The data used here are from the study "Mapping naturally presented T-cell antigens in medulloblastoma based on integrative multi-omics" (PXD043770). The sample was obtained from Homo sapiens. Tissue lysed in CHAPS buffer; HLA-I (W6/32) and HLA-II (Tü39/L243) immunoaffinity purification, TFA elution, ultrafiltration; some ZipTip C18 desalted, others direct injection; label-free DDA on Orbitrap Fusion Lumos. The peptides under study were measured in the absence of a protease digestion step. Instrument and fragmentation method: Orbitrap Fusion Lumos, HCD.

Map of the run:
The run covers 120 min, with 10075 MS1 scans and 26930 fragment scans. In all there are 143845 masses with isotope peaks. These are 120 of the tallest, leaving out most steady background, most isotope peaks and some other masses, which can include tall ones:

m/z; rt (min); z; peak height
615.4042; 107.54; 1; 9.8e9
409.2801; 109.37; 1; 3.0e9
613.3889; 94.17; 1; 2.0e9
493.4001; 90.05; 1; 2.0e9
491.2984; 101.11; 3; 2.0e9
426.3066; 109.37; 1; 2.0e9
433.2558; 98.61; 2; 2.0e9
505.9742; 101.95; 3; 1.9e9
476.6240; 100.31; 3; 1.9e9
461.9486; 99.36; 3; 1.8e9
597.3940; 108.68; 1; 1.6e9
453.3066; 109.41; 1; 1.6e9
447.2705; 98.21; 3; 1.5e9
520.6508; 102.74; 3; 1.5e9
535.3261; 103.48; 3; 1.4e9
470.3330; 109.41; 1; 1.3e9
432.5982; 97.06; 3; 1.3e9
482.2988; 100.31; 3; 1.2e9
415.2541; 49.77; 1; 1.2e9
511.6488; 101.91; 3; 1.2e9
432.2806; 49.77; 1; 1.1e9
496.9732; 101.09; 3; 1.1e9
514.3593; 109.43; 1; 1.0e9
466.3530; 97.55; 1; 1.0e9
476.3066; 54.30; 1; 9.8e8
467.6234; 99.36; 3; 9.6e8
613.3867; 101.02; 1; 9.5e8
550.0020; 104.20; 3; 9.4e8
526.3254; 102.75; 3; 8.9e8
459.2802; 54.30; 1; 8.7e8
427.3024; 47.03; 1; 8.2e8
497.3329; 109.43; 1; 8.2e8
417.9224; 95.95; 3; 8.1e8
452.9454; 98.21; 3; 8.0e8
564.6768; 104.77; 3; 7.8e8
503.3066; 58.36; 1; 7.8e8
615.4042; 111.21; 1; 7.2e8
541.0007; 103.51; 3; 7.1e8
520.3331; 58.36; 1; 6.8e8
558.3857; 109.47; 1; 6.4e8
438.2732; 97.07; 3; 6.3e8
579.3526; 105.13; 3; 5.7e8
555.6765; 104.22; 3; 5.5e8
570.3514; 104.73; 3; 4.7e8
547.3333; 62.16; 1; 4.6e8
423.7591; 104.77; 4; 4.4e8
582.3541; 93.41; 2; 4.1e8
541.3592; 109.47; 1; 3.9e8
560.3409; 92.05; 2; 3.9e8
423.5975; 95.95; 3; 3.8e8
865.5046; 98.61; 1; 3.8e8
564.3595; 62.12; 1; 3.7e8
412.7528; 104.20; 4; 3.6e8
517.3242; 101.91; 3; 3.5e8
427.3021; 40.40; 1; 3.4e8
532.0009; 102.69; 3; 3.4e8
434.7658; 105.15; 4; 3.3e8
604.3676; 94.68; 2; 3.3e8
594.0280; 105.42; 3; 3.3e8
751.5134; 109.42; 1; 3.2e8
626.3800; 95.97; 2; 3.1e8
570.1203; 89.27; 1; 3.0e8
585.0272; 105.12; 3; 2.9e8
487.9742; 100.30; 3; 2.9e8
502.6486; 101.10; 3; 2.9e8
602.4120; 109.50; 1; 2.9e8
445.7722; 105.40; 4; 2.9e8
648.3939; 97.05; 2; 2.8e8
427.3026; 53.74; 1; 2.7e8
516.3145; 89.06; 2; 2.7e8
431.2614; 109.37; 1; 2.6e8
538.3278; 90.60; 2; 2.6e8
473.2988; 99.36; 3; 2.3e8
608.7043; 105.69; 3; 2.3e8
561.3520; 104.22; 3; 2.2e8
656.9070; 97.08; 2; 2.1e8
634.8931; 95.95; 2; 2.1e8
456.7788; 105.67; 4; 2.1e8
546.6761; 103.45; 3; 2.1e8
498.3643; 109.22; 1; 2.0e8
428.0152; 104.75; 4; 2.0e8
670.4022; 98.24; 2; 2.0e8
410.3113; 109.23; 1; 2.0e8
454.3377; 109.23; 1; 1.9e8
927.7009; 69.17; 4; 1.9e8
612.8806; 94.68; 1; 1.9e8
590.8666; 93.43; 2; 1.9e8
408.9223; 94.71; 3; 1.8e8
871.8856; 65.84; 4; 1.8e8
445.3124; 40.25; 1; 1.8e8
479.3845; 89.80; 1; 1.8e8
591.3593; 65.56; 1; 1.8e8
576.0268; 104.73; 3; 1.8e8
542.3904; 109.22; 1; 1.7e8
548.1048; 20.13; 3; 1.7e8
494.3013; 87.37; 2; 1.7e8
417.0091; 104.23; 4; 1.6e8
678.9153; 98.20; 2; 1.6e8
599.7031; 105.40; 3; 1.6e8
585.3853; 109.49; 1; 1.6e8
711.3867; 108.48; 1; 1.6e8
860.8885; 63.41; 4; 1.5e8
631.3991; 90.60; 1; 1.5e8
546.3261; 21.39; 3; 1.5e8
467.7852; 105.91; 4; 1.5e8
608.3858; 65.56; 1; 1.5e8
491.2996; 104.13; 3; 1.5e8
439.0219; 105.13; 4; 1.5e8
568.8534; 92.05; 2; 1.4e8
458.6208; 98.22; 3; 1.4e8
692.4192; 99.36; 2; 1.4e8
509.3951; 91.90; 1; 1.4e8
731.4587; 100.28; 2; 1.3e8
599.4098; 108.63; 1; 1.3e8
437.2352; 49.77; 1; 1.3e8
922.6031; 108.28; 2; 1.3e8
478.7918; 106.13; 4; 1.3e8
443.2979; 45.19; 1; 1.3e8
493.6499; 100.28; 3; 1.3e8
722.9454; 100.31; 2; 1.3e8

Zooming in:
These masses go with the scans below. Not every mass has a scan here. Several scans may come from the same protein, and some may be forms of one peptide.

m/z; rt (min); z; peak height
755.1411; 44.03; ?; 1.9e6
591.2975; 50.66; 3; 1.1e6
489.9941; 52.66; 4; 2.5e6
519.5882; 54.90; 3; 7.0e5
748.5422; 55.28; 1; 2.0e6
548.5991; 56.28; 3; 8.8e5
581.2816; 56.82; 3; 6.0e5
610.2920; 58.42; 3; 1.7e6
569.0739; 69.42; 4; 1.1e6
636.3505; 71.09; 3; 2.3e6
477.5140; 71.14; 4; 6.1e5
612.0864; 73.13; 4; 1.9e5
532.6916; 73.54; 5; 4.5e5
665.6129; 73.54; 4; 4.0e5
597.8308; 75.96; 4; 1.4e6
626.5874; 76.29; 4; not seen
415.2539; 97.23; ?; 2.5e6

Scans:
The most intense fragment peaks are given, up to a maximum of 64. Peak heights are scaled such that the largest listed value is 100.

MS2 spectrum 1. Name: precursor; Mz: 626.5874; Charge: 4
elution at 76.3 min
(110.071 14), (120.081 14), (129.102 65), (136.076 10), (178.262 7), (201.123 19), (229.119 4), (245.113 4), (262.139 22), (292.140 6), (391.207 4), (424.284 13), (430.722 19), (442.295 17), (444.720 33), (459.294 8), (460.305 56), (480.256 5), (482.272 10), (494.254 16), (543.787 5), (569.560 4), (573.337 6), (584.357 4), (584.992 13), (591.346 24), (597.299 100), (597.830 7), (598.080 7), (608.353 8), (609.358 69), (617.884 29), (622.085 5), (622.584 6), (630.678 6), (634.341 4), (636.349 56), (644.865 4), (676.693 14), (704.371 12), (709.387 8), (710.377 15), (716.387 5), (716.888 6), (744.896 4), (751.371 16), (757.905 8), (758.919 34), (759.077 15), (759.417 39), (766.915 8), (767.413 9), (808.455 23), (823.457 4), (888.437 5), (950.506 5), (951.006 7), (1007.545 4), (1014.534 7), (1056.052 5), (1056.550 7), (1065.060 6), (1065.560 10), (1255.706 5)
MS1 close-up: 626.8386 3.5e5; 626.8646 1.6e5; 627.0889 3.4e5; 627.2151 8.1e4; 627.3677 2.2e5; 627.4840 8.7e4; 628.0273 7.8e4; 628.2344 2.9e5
Fragment annotation: 262.139 -> y2, 644.865 -> y11^2, 709.387 -> y12^2, 758.919 -> y13^2, 808.455 -> y14^2, 584.992 -> y15^3, 636.349 -> y17^3, 759.077 -> y20^3, 569.560 -> y20^4, 597.830 -> y21^4, 229.119 -> b2, 482.272 -> b4, 597.299 -> b5, 751.371 -> b7, 888.437 -> b8, 444.720 -> b8^2, 494.254 -> b9^2, 543.787 -> b10^2, 950.506 -> b17^2, 1014.534 -> b18^2, 676.693 -> b18^3, 1065.060 -> b19^2, 710.377 -> b19^3, 245.113 -> y2-NH3, 1056.052 -> b19-H2O^2, 1056.550 -> b19-NH3^2, 201.123 -> a2, 622.085 -> p-H2O^4, 292.140 -> int PGH, 391.207 -> int PGHV, 110.071 -> H immonium, 598.080 -> y21^4 M+1, 759.417 -> y13^2 M+1, 951.006 -> b17^2 M+1, 1065.560 -> b19^2 M+1
Plausible peptides: {"DLPRDPGHVVEQLSRSLQTLKD": 0.99}
Protein: Neuronal pentraxin-2 (NPTX2, P47972)

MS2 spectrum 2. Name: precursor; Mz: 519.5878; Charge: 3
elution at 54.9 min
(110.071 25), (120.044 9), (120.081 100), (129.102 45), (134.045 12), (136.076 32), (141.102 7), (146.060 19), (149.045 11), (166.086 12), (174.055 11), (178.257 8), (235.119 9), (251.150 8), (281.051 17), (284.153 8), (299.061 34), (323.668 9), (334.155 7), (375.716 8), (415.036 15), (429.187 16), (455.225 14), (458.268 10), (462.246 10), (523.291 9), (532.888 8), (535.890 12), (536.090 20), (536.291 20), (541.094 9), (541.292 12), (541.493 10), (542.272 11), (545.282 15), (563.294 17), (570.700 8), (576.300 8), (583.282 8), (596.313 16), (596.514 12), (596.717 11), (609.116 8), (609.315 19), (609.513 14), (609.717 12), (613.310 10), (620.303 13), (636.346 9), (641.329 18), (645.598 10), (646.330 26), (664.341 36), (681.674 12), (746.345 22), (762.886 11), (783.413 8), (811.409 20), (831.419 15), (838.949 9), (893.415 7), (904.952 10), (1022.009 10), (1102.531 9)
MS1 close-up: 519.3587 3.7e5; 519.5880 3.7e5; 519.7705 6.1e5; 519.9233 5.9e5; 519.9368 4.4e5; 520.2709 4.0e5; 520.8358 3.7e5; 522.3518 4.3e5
Fragment annotation: 134.045 -> y1, 455.225 -> y4, 583.282 -> y5, 746.345 -> y6, 893.415 -> y7, 462.246 -> b4, 563.294 -> b5, 664.341 -> b6, 811.409 -> b7, 1102.531 -> b9, 620.303 -> b10^2, 545.282 -> b5-H2O, 646.330 -> b6-H2O, 323.668 -> b6-H2O^2, 636.346 -> a6, 783.413 -> a7, 429.187 -> int YQH, 542.272 -> int YQHL, 110.071 -> H immonium, 120.081 -> F immonium, 136.076 -> Y immonium
Plausible peptides: {"SRFATTFYQHLAD": 0.99}
Protein: Antithrombin-III (SERPINC1, P01008)

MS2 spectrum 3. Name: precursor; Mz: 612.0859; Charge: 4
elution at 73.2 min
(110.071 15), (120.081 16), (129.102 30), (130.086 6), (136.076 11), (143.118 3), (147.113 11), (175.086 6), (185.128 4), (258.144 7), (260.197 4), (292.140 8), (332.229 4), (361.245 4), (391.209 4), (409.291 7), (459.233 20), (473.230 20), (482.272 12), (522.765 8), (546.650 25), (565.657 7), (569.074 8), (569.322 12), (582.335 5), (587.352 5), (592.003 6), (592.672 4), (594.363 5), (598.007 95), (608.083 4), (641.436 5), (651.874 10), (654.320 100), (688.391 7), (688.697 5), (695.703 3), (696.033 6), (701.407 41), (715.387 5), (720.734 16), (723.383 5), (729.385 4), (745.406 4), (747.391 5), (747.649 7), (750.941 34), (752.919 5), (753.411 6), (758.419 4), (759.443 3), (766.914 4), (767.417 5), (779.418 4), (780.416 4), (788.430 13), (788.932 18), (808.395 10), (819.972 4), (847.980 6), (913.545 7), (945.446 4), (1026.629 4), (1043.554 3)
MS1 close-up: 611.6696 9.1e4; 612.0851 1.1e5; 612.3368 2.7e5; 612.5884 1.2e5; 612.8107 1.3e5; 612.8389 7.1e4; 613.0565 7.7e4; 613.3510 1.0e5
Fragment annotation: 147.113 -> y1, 260.197 -> y2, 361.245 -> y3, 587.352 -> y10^2, 651.874 -> y11^2, 701.407 -> y12^2, 750.941 -> y13^2, 546.650 -> y14^3, 847.980 -> y15^2, 565.657 -> y15^3, 598.007 -> y16^3, 720.734 -> y19^3, 569.074 -> y20^4, 654.320 -> b6, 808.395 -> b8, 945.446 -> b9, 473.230 -> b9^2, 522.765 -> b10^2, 695.703 -> b19^3, 729.385 -> b20^3, 129.102 -> y1-H2O, 130.086 -> y1-NH3, 258.144 -> a3, 292.140 -> int PGH, 391.209 -> int PGHV, 482.272 -> int DLPR, 110.071 -> H immonium, 569.322 -> y20^4 M+1, 696.033 -> b19^3 M+1
Plausible peptides: {"GDLPRDPGHVVEQLSRSLQTLK": 0.99}
Protein: Neuronal pentraxin-2 (NPTX2, P47972)

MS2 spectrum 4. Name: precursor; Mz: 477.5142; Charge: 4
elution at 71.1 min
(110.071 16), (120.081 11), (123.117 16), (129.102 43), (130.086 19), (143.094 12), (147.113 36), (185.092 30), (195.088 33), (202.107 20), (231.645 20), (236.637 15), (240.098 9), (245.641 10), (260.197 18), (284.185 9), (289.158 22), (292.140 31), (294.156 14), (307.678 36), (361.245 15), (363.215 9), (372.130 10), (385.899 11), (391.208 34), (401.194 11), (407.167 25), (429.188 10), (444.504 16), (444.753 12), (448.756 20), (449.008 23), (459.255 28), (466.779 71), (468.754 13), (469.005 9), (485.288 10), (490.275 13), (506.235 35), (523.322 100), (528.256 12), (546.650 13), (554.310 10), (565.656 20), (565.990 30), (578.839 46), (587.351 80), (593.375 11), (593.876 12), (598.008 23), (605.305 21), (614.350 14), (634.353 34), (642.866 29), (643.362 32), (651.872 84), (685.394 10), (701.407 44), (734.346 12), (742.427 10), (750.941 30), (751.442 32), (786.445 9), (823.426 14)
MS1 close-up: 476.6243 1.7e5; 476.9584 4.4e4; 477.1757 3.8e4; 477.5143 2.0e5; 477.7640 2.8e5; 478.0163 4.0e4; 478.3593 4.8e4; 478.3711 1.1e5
Against scan 3, the neutral mass is about 538.29 Da lighter. Shared peaks include that scan's y3, y10^2, y11^2, y12^2, y13^2, y14^3, y15^3 and y16^3. Shifted by that mass: that scan's b9 to 407.167 (b4 here).
Fragment annotation: 147.113 -> y1, 260.197 -> y2, 361.245 -> y3, 466.779 -> y8^2, 523.322 -> y9^2, 587.351 -> y10^2, 651.872 -> y11^2, 701.407 -> y12^2, 750.941 -> y13^2, 546.650 -> y14^3, 565.656 -> y15^3, 598.008 -> y16^3, 448.756 -> y16^4, 407.167 -> b4, 506.235 -> b5, 605.305 -> b6, 734.346 -> b7, 129.102 -> y1-H2O, 130.086 -> y1-NH3, 578.839 -> y10-NH3^2, 642.866 -> y11-H2O^2, 643.362 -> y11-NH3^2, 742.427 -> y13-NH3^2, 185.092 -> a2, 195.088 -> int GH, 292.140 -> int PGH, 294.156 -> int GHV, 391.208 -> int PGHV, 490.275 -> int PGHVV, 110.071 -> H immonium, 449.008 -> y16^4 M+1, 565.990 -> y15^3 M+1, 751.442 -> y13^2 M+1
Plausible peptides: {"DPGHVVEQLSRSLQTLK": 0.99}
Protein: Neuronal pentraxin-2 (NPTX2, P47972)

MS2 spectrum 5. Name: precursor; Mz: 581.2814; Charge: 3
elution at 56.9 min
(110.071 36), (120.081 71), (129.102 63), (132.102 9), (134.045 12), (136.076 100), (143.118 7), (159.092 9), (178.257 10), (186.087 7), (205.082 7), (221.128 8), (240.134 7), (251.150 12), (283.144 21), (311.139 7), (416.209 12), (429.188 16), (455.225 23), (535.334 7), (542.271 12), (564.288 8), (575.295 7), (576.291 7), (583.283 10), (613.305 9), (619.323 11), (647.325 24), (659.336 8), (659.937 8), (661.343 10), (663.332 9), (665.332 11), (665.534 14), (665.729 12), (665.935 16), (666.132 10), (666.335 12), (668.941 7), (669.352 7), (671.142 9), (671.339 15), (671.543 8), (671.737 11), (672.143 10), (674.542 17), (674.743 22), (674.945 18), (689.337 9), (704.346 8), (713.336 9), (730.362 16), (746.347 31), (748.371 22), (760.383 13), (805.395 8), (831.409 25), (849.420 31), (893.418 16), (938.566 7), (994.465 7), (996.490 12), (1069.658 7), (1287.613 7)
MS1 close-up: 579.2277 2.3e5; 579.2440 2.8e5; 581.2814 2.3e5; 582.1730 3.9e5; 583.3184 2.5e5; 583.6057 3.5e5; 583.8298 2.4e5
Compared with scan 2, this peptide measures about 185.08 Da heavier. The peaks in common include that scan's y1, y4, y5, y6 and y7. Shifted by that mass: scan 2's b4 to 647.325 (b6 here), b5 to 748.371 (b7 here), b6 to 849.420 (b8 here), b7 to 996.490 (b9 here), b9 to 1287.613 (b11 here).
Fragment annotation: 134.045 -> y1, 205.082 -> y2, 455.225 -> y4, 583.283 -> y5, 746.347 -> y6, 893.418 -> y7, 994.465 -> y8, 186.087 -> b2, 576.291 -> b5, 647.325 -> b6, 748.371 -> b7, 849.420 -> b8, 996.490 -> b9, 1287.613 -> b11, 283.144 -> y5-H2O^2, 730.362 -> b7-H2O, 831.409 -> b8-H2O, 416.209 -> b8-H2O^2, 760.383 -> b13-H2O^2, 251.150 -> int HL, 311.139 -> int FY, 429.188 -> int YQH, 542.271 -> int YQHL, 110.071 -> H immonium, 120.081 -> F immonium, 136.076 -> Y immonium
Plausible peptides: {"ANSRFATTFYQHLAD": 0.99}
Protein: Antithrombin-III (SERPINC1, P01008)

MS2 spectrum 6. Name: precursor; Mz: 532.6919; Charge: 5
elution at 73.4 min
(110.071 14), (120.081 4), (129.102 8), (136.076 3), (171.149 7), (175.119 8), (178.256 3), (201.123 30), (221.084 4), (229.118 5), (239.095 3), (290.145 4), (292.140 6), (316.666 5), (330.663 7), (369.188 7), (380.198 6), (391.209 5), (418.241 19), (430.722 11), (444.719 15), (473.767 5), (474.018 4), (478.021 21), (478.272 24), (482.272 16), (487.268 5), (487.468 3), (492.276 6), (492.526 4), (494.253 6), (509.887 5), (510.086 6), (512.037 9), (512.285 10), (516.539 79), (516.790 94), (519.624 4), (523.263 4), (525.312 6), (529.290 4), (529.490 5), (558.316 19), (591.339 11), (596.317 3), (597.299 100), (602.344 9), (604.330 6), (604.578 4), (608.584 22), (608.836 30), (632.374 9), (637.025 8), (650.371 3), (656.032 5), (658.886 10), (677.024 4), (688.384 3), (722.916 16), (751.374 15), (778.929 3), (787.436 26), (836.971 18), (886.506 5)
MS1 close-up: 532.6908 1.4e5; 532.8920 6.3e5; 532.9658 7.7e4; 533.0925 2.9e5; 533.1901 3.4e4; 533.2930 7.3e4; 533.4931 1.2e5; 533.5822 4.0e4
Against scan 1, the neutral mass is about 156.10 Da heavier. Recurring here: scan 1's b2, b4, b5, b7, b8^2 and b9^2. Moved by the same mass, divided by the ion's charge: scan 1's y2 to 418.241 (y3 here), y11^2 to 722.916 (y12^2 here), y12^2 to 787.436 (y13^2 here), y13^2 to 836.971 (y14^2 here), y14^2 to 886.506 (y15^2 here).
Fragment annotation: 175.119 -> y1, 290.145 -> y2, 418.241 -> y3, 632.374 -> y5, 602.344 -> y10^2, 658.886 -> y11^2, 722.916 -> y12^2, 787.436 -> y13^2, 836.971 -> y14^2, 558.316 -> y14^3, 886.506 -> y15^2, 591.339 -> y15^3, 637.025 -> y16^3, 656.032 -> y17^3, 688.384 -> y18^3, 229.118 -> b2, 482.272 -> b4, 597.299 -> b5, 751.374 -> b7, 444.719 -> b8^2, 494.253 -> b9^2, 596.317 -> b16^3, 650.371 -> y11-NH3^2, 778.929 -> y13-NH3^2, 201.123 -> a2, 529.290 -> p-NH3^5, 292.140 -> int PGH, 369.188 -> int PRD, 391.209 -> int PGHV, 523.263 -> int PRDPG, 110.071 -> H immonium, 529.490 -> p-NH3^5 M+1
Plausible peptides: {"DLPRDPGHVVEQLSRSLQTLKDR": 0.99}
Protein: Neuronal pentraxin-2 (NPTX2, P47972)

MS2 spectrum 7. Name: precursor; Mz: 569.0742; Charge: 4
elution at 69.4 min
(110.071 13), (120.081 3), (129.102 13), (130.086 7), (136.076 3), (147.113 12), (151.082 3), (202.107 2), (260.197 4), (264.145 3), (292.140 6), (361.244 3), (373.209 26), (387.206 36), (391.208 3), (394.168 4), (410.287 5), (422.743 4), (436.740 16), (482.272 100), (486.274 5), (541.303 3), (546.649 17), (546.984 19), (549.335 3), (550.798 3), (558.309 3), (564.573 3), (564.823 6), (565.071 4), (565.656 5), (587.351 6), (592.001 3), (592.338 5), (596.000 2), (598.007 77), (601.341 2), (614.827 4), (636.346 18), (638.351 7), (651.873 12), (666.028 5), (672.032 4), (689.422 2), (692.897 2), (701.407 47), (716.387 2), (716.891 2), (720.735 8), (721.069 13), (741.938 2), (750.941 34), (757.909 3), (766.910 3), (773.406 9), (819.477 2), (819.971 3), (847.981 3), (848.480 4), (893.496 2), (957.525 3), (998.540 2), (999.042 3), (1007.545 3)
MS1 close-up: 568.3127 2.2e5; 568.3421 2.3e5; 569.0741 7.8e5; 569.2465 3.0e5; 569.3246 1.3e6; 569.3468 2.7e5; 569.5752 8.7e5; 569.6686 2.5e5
Against scan 3, this peptide measures about 172.05 Da lighter. Recurring here: scan 3's y11^2, y12^2, y13^2, y14^3, y15^2, y15^3, y16^3 and y19^3. Shifted by that mass, divided by the ion's charge: scan 3's b6 to 482.272 (b4 here), b8 to 636.346 (b6 here), b9 to 773.406 (b7 here), b9^2 to 387.206 (b7^2 here), b10^2 to 436.740 (b8^2 here).
Fragment annotation: 147.113 -> y1, 260.197 -> y2, 361.244 -> y3, 689.422 -> y6, 587.351 -> y10^2, 651.873 -> y11^2, 701.407 -> y12^2, 750.941 -> y13^2, 819.477 -> y14^2, 546.649 -> y14^3, 847.981 -> y15^2, 565.656 -> y15^3, 598.007 -> y16^3, 720.735 -> y19^3, 482.272 -> b4, 636.346 -> b6, 773.406 -> b7, 387.206 -> b7^2, 436.740 -> b8^2, 486.274 -> b9^2, 550.798 -> b10^2, 614.827 -> b11^2, 638.351 -> b17^3, 1007.545 -> b18^2, 672.032 -> b18^3, 129.102 -> y1-H2O, 130.086 -> y1-NH3, 692.897 -> y12-NH3^2, 741.938 -> y13-H2O^2, 998.540 -> b18-H2O^2, 564.573 -> p-H2O^4, 292.140 -> int PGH, 391.208 -> int PGHV, 110.071 -> H immonium, 546.984 -> y14^3 M+1, 564.823 -> p-H2O^4 M+1, 565.071 -> p-H2O^4 M+2, 721.069 -> y19^3 M+1, 819.971 -> y14^2 M+1, 848.480 -> y15^2 M+1, 999.042 -> b18-H2O^2 M+1
Plausible peptides: {"LPRDPGHVVEQLSRSLQTLK": 0.99}
Protein: Neuronal pentraxin-2 (NPTX2, P47972)

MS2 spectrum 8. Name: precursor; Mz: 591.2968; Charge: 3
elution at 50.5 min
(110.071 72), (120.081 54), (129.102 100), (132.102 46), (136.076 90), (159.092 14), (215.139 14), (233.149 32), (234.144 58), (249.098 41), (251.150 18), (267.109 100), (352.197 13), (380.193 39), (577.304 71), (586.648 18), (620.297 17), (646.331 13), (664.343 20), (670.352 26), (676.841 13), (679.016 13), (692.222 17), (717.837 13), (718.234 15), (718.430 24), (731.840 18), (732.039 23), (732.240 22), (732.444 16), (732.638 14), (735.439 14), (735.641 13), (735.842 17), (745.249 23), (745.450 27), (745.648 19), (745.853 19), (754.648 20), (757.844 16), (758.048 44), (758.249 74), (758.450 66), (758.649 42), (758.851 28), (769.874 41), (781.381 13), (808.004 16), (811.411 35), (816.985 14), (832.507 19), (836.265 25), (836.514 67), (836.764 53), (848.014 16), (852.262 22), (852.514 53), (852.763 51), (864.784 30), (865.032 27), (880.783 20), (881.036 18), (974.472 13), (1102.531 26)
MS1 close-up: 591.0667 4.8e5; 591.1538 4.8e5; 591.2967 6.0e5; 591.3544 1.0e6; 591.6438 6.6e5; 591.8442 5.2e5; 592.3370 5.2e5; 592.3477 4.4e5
Compared with scan 2, this peptide measures about 215.13 Da heavier. Shared peaks include scan 2's b6, b7, b9 and b10^2. Moved by the same mass: scan 2's y4 to 670.352 (y6 here).
Fragment annotation: 234.144 -> y2, 670.352 -> y6, 664.343 -> b6, 811.411 -> b7, 974.472 -> b8, 1102.531 -> b9, 620.297 -> b10^2, 676.841 -> b11^2, 769.874 -> b13^2, 129.102 -> y1-H2O, 781.381 -> y7-NH3, 646.331 -> b6-H2O, 110.071 -> H immonium, 120.081 -> F immonium, 136.076 -> Y immonium
Plausible peptides: {"SRFATTFYQHLADSK": 0.99}
Protein: Antithrombin-III (SERPINC1, P01008)

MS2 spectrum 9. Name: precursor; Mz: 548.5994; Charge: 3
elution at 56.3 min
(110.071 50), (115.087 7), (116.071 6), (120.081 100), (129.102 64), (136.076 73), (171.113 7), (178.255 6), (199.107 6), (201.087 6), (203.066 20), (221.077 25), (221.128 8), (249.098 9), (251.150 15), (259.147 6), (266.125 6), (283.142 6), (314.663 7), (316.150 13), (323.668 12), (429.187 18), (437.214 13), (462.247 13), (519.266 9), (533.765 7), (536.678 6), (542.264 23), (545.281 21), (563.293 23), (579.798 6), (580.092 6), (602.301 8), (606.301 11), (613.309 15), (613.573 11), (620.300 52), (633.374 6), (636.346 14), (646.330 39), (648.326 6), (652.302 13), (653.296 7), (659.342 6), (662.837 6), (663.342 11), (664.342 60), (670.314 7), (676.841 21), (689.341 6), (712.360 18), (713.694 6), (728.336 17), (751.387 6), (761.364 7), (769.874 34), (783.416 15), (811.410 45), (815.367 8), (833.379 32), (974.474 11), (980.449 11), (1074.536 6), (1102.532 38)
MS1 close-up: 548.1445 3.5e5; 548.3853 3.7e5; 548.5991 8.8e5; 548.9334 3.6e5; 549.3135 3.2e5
Against scan 2, this peptide measures about 87.03 Da heavier. Recurring here: scan 2's b4, b5, b6, b7, b9 and b10^2. Shifted by that mass: scan 2's y1 to 221.077 (y2 here), y5 to 670.314 (y6 here), y6 to 833.379 (y7 here), y7 to 980.449 (y8 here).
Fragment annotation: 221.077 -> y2, 670.314 -> y6, 833.379 -> y7, 980.449 -> y8, 462.247 -> b4, 563.293 -> b5, 664.342 -> b6, 811.410 -> b7, 974.474 -> b8, 1102.532 -> b9, 620.300 -> b10^2, 676.841 -> b11^2, 712.360 -> b12^2, 769.874 -> b13^2, 203.066 -> y2-H2O, 652.302 -> y6-H2O, 815.367 -> y7-H2O, 545.281 -> b5-H2O, 646.330 -> b6-H2O, 323.668 -> b6-H2O^2, 761.364 -> b13-NH3^2, 636.346 -> a6, 783.416 -> a7, 1074.536 -> a9, 251.150 -> int HL, 266.125 -> int QH, 429.187 -> int YQH, 437.214 -> int HLAD, 110.071 -> H immonium, 120.081 -> F immonium, 136.076 -> Y immonium
Plausible peptides: {"SRFATTFYQHLADS": 0.99}
Protein: Antithrombin-III (SERPINC1, P01008)

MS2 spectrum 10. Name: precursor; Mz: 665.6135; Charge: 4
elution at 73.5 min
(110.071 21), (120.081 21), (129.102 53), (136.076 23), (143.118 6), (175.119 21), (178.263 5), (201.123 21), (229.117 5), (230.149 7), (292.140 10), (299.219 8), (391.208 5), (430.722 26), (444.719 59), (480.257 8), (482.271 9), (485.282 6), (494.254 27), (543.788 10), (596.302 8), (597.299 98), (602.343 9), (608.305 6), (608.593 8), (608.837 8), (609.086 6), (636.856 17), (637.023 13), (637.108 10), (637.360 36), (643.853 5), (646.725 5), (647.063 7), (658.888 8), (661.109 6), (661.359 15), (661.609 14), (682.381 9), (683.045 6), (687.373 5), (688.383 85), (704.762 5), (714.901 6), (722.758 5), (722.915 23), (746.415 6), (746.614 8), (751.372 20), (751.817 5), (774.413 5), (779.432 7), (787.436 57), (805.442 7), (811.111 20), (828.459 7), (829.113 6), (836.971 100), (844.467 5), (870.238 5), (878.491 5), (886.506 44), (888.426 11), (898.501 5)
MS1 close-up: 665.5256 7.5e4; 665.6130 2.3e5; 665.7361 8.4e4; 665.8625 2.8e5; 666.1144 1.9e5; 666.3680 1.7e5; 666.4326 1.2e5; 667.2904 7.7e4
The same neutral mass as scan 6, in a different charge state and at about the same time. Recurring here: scan 6's y10^2, y11^2, y12^2, y13^2, y14^2, y15^2, y16^3 and y18^3.
Fragment annotation: 175.119 -> y1, 602.343 -> y10^2, 658.888 -> y11^2, 722.915 -> y12^2, 787.436 -> y13^2, 836.971 -> y14^2, 886.506 -> y15^2, 637.023 -> y16^3, 688.383 -> y18^3, 811.111 -> y21^3, 636.856 -> y22^4, 229.117 -> b2, 482.271 -> b4, 597.299 -> b5, 751.372 -> b7, 888.426 -> b8, 444.719 -> b8^2, 494.254 -> b9^2, 543.788 -> b10^2, 608.305 -> b11^2, 829.113 -> b22^3, 828.459 -> y14-NH3^2, 201.123 -> a2, 661.109 -> p-H2O^4, 661.359 -> p-NH3^4, 292.140 -> int PGH, 391.208 -> int PGHV, 485.282 -> int QLSR, 110.071 -> H immonium, 637.108 -> y22^4 M+1, 661.609 -> p-NH3^4 M+1
Plausible peptides: {"DLPRDPGHVVEQLSRSLQTLKDR": 0.99}
Protein: Neuronal pentraxin-2 (NPTX2, P47972)

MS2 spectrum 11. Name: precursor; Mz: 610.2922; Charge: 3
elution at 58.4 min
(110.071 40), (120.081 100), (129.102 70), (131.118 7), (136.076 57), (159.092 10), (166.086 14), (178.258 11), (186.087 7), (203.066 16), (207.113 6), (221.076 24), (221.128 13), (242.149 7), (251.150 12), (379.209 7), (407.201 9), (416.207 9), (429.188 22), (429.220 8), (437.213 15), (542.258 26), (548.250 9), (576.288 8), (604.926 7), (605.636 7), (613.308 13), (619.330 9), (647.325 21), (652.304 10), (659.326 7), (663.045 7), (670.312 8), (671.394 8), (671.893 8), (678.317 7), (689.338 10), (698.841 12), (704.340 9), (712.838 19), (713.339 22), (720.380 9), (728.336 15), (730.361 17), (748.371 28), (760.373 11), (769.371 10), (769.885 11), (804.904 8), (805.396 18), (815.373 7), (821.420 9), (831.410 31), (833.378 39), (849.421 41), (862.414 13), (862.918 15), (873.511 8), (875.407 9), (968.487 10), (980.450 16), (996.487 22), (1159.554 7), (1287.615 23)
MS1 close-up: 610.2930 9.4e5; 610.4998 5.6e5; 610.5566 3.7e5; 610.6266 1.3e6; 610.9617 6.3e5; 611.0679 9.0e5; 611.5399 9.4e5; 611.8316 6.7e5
Relative to scan 5, this peptide measures about 87.03 Da heavier. Shared peaks include that scan's b2, b5, b6, b7, b8, b9 and b11. Shifted by that mass: scan 5's y1 to 221.076 (y2 here), y4 to 542.258 (y5 here), y5 to 670.312 (y6 here), y6 to 833.378 (y7 here), y7 to 980.450 (y8 here).
Fragment annotation: 221.076 -> y2, 542.258 -> y5, 670.312 -> y6, 833.378 -> y7, 980.450 -> y8, 186.087 -> b2, 429.220 -> b4, 576.288 -> b5, 647.325 -> b6, 748.371 -> b7, 849.421 -> b8, 996.487 -> b9, 1159.554 -> b10, 1287.615 -> b11, 712.838 -> b12^2, 769.371 -> b13^2, 804.904 -> b14^2, 862.414 -> b15^2, 203.066 -> y2-H2O, 652.304 -> y6-H2O, 815.373 -> y7-H2O, 730.361 -> b7-H2O, 831.410 -> b8-H2O, 416.207 -> b8-H2O^2, 760.373 -> b13-H2O^2, 619.330 -> a6, 720.380 -> a7, 251.150 -> int HL, 379.209 -> int QHL, 429.188 -> int YQH, 437.213 -> int HLAD, 110.071 -> H immonium, 120.081 -> F immonium, 136.076 -> Y immonium, 713.339 -> b12^2 M+1, 862.918 -> b15^2 M+1
Plausible peptides: {"ANSRFATTFYQHLADS": 0.99}
Protein: Antithrombin-III (SERPINC1, P01008)

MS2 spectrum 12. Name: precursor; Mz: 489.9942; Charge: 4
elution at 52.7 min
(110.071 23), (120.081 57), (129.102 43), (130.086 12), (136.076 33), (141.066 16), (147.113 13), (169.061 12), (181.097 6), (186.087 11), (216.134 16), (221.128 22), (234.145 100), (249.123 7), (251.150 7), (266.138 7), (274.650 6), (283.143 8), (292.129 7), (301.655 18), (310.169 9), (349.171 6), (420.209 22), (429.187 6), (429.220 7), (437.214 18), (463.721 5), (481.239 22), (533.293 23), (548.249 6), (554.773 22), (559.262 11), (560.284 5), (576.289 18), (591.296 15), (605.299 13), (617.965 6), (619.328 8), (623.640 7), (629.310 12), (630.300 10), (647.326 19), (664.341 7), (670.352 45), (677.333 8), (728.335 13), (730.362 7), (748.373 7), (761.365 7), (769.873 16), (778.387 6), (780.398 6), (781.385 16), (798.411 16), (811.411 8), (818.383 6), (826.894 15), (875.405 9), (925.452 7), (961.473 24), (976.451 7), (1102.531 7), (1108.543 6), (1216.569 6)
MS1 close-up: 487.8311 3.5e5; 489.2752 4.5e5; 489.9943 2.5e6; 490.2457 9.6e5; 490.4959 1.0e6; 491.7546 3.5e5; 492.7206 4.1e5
Compared with scan 11, the neutral mass is about 128.09 Da heavier. The peaks in common include scan 11's b2, b4, b5, b6 and b7. Moved by the same mass: scan 11's y2 to 349.171 (y3 here), y5 to 670.352 (y6 here), y6 to 798.411 (y7 here), y7 to 961.473 (y8 here), y8 to 1108.543 (y9 here).
Fragment annotation: 147.113 -> y1, 234.145 -> y2, 349.171 -> y3, 420.209 -> y4, 533.293 -> y5, 670.352 -> y6, 798.411 -> y7, 961.473 -> y8, 481.239 -> y8^2, 1108.543 -> y9, 554.773 -> y9^2, 605.299 -> y10^2, 591.296 -> y15^3, 629.310 -> y16^3, 186.087 -> b2, 429.220 -> b4, 576.289 -> b5, 647.326 -> b6, 748.373 -> b7, 129.102 -> y1-H2O, 130.086 -> y1-NH3, 216.134 -> y2-H2O, 780.398 -> y7-H2O, 781.385 -> y7-NH3, 169.061 -> b2-NH3, 559.262 -> b5-NH3, 630.300 -> b6-NH3, 730.362 -> b7-H2O, 619.328 -> a6, 221.128 -> int TF-CO, 249.123 -> int TF, 251.150 -> int HL, 292.129 -> int YQ, 429.187 -> int YQH, 437.214 -> int HLAD, 110.071 -> H immonium, 120.081 -> F immonium, 136.076 -> Y immonium
Plausible peptides: {"ANSRFATTFYQHLADSK": 0.99}
Protein: Antithrombin-III (SERPINC1, P01008)

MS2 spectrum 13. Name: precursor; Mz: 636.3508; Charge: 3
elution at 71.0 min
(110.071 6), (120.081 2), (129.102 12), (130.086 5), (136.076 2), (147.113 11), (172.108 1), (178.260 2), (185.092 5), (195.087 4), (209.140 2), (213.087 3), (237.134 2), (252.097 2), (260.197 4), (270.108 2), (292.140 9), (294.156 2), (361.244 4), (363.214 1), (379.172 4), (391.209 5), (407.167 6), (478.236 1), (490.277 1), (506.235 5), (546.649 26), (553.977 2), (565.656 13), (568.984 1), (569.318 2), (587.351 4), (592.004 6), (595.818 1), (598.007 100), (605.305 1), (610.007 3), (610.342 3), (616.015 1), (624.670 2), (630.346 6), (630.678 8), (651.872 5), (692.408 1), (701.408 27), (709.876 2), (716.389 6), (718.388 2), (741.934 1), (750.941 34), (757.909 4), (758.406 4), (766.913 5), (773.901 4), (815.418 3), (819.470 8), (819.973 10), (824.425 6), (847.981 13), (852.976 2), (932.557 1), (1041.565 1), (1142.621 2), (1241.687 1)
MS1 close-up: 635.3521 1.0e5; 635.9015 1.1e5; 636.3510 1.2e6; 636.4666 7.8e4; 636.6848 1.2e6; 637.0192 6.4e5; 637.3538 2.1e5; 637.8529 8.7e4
Same neutral mass as scan 4, in a different charge state and at about the same time. Shared peaks include scan 4's y3, y10^2, y11^2, y12^2, y13^2, y14^3, y15^3 and y16^3.
Fragment annotation: 147.113 -> y1, 260.197 -> y2, 361.244 -> y3, 932.557 -> y8, 587.351 -> y10^2, 651.872 -> y11^2, 701.408 -> y12^2, 750.941 -> y13^2, 819.470 -> y14^2, 546.649 -> y14^3, 847.981 -> y15^2, 565.656 -> y15^3, 598.007 -> y16^3, 213.087 -> b2, 270.108 -> b3, 407.167 -> b4, 506.235 -> b5, 605.305 -> b6, 709.876 -> b13^2, 773.901 -> b14^2, 824.425 -> b15^2, 129.102 -> y1-H2O, 130.086 -> y1-NH3, 692.408 -> y12-H2O^2, 741.934 -> y13-H2O^2, 252.097 -> b3-H2O, 815.418 -> b15-H2O^2, 185.092 -> a2, 379.172 -> a4, 630.346 -> p-H2O^3, 630.678 -> p-NH3^3, 195.087 -> int GH, 209.140 -> int HV-CO, 237.134 -> int HV, 292.140 -> int PGH, 294.156 -> int GHV, 391.209 -> int PGHV, 490.277 -> int PGHVV, 110.071 -> H immonium, 819.973 -> y14^2 M+1
Plausible peptides: {"DPGHVVEQLSRSLQTLK": 0.99}
Protein: Neuronal pentraxin-2 (NPTX2, P47972)

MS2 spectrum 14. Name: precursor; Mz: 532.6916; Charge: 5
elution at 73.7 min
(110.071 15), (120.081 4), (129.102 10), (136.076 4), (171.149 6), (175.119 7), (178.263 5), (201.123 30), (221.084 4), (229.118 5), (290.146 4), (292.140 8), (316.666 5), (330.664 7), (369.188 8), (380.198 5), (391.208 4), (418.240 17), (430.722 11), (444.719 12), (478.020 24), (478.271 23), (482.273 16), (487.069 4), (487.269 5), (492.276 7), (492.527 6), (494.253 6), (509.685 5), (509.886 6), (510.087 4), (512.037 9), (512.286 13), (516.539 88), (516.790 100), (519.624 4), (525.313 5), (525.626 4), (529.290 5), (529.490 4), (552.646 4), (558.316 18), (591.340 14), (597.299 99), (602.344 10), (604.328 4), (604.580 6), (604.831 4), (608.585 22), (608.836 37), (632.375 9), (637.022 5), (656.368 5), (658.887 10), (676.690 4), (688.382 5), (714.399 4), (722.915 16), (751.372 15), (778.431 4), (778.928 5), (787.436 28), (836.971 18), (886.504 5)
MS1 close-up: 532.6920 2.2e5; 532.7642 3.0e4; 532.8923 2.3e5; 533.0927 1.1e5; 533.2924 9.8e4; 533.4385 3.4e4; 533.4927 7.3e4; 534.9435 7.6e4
Same precursor as scan 6 and at about the same time. The peaks in common include that scan's y12^2, y13^2, y14^2, y14^3, y15^2, y15^3, y16^3 and y18^3.
Fragment annotation: 175.119 -> y1, 290.146 -> y2, 418.240 -> y3, 632.375 -> y5, 602.344 -> y10^2, 658.887 -> y11^2, 722.915 -> y12^2, 787.436 -> y13^2, 836.971 -> y14^2, 558.316 -> y14^3, 886.504 -> y15^2, 591.340 -> y15^3, 637.022 -> y16^3, 688.382 -> y18^3, 487.069 -> y21^5, 509.685 -> y22^5, 229.118 -> b2, 482.273 -> b4, 597.299 -> b5, 751.372 -> b7, 444.719 -> b8^2, 494.253 -> b9^2, 676.690 -> b18^3, 714.399 -> y12-NH3^2, 778.431 -> y13-H2O^2, 778.928 -> y13-NH3^2, 201.123 -> a2, 529.290 -> p-NH3^5, 292.140 -> int PGH, 369.188 -> int PRD, 391.208 -> int PGHV, 110.071 -> H immonium, 487.269 -> y21^5 M+1, 509.886 -> y22^5 M+1, 510.087 -> y22^5 M+2, 529.490 -> p-NH3^5 M+1
Plausible peptides: {"DLPRDPGHVVEQLSRSLQTLKDR": 0.99}
Protein: Neuronal pentraxin-2 (NPTX2, P47972)

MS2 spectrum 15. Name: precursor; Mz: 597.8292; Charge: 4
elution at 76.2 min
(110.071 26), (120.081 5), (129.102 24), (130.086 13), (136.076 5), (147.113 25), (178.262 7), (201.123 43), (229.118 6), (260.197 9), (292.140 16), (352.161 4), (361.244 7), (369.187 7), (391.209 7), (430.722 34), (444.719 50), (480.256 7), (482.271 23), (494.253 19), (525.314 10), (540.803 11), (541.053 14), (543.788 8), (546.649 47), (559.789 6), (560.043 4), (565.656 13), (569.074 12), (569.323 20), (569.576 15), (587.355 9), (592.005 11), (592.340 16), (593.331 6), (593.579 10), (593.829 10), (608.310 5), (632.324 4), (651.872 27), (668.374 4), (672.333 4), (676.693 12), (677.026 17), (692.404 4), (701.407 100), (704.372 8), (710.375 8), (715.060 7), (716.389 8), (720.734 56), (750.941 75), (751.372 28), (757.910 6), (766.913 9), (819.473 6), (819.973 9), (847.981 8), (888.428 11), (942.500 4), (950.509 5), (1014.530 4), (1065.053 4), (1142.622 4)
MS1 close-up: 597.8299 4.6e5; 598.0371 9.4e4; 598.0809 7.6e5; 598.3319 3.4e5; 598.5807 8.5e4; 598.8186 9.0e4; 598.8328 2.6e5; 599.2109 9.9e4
Against scan 3, this peptide measures about 57.03 Da lighter. Recurring here: scan 3's y11^2, y12^2, y13^2, y14^3, y15^2, y15^3, y19^3 and y20^4. Moved by the same mass, divided by the ion's charge: scan 3's b8 to 751.372 (b7 here), b9 to 888.428 (b8 here), b9^2 to 444.719 (b8^2 here), b10^2 to 494.253 (b9^2 here), b19^3 to 676.693 (b18^3 here).
Fragment annotation: 147.113 -> y1, 260.197 -> y2, 361.244 -> y3, 587.355 -> y10^2, 651.872 -> y11^2, 701.407 -> y12^2, 750.941 -> y13^2, 819.473 -> y14^2, 546.649 -> y14^3, 847.981 -> y15^2, 565.656 -> y15^3, 720.734 -> y19^3, 540.803 -> y19^4, 569.074 -> y20^4, 229.118 -> b2, 482.271 -> b4, 751.372 -> b7, 888.428 -> b8, 444.719 -> b8^2, 494.253 -> b9^2, 543.788 -> b10^2, 608.310 -> b11^2, 672.333 -> b12^2, 950.509 -> b17^2, 1014.530 -> b18^2, 676.693 -> b18^3, 1065.053 -> b19^2, 710.375 -> b19^3, 129.102 -> y1-H2O, 130.086 -> y1-NH3, 692.404 -> y12-H2O^2, 201.123 -> a2, 593.331 -> p-H2O^4, 593.579 -> p-NH3^4, 292.140 -> int PGH, 369.187 -> int PRD, 391.209 -> int PGHV, 110.071 -> H immonium, 541.053 -> y19^4 M+1, 569.323 -> y20^4 M+1, 569.576 -> y20^4 M+2, 593.829 -> p-NH3^4 M+1, 677.026 -> b18^3 M+1, 819.973 -> y14^2 M+1
Plausible peptides: {"DLPRDPGHVVEQLSRSLQTLK": 0.99}
Protein: Neuronal pentraxin-2 (NPTX2, P47972)

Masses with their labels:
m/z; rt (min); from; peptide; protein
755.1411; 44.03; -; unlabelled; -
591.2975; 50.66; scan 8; SRFATTFYQHLADSK; SERPINC1
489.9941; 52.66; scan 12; ANSRFATTFYQHLADSK; SERPINC1
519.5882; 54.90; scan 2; SRFATTFYQHLAD; SERPINC1
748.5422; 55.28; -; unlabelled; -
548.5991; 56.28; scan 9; SRFATTFYQHLADS; SERPINC1
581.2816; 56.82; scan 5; ANSRFATTFYQHLAD; SERPINC1
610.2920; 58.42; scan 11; ANSRFATTFYQHLADS; SERPINC1
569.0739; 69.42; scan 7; LPRDPGHVVEQLSRSLQTLK; NPTX2
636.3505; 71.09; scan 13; DPGHVVEQLSRSLQTLK; NPTX2
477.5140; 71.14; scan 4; DPGHVVEQLSRSLQTLK; NPTX2
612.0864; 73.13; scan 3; GDLPRDPGHVVEQLSRSLQTLK; NPTX2
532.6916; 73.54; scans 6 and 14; DLPRDPGHVVEQLSRSLQTLKDR; NPTX2
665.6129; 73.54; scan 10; DLPRDPGHVVEQLSRSLQTLKDR; NPTX2
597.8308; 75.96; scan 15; DLPRDPGHVVEQLSRSLQTLK; NPTX2
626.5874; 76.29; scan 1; DLPRDPGHVVEQLSRSLQTLKD; NPTX2
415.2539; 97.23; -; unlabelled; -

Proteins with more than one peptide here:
- Scans 1, 3, 4, 6, 7, 10, 13, 14 and 15: 6 peptides of Neuronal pentraxin-2 (NPTX2, P47972). These scans cover residues 114-137 of its 431 residues.
- Scans 2, 5, 8, 9, 11 and 12: 6 peptides of Antithrombin-III (SERPINC1, P01008). These scans cover residues 86-102 of its 464 residues.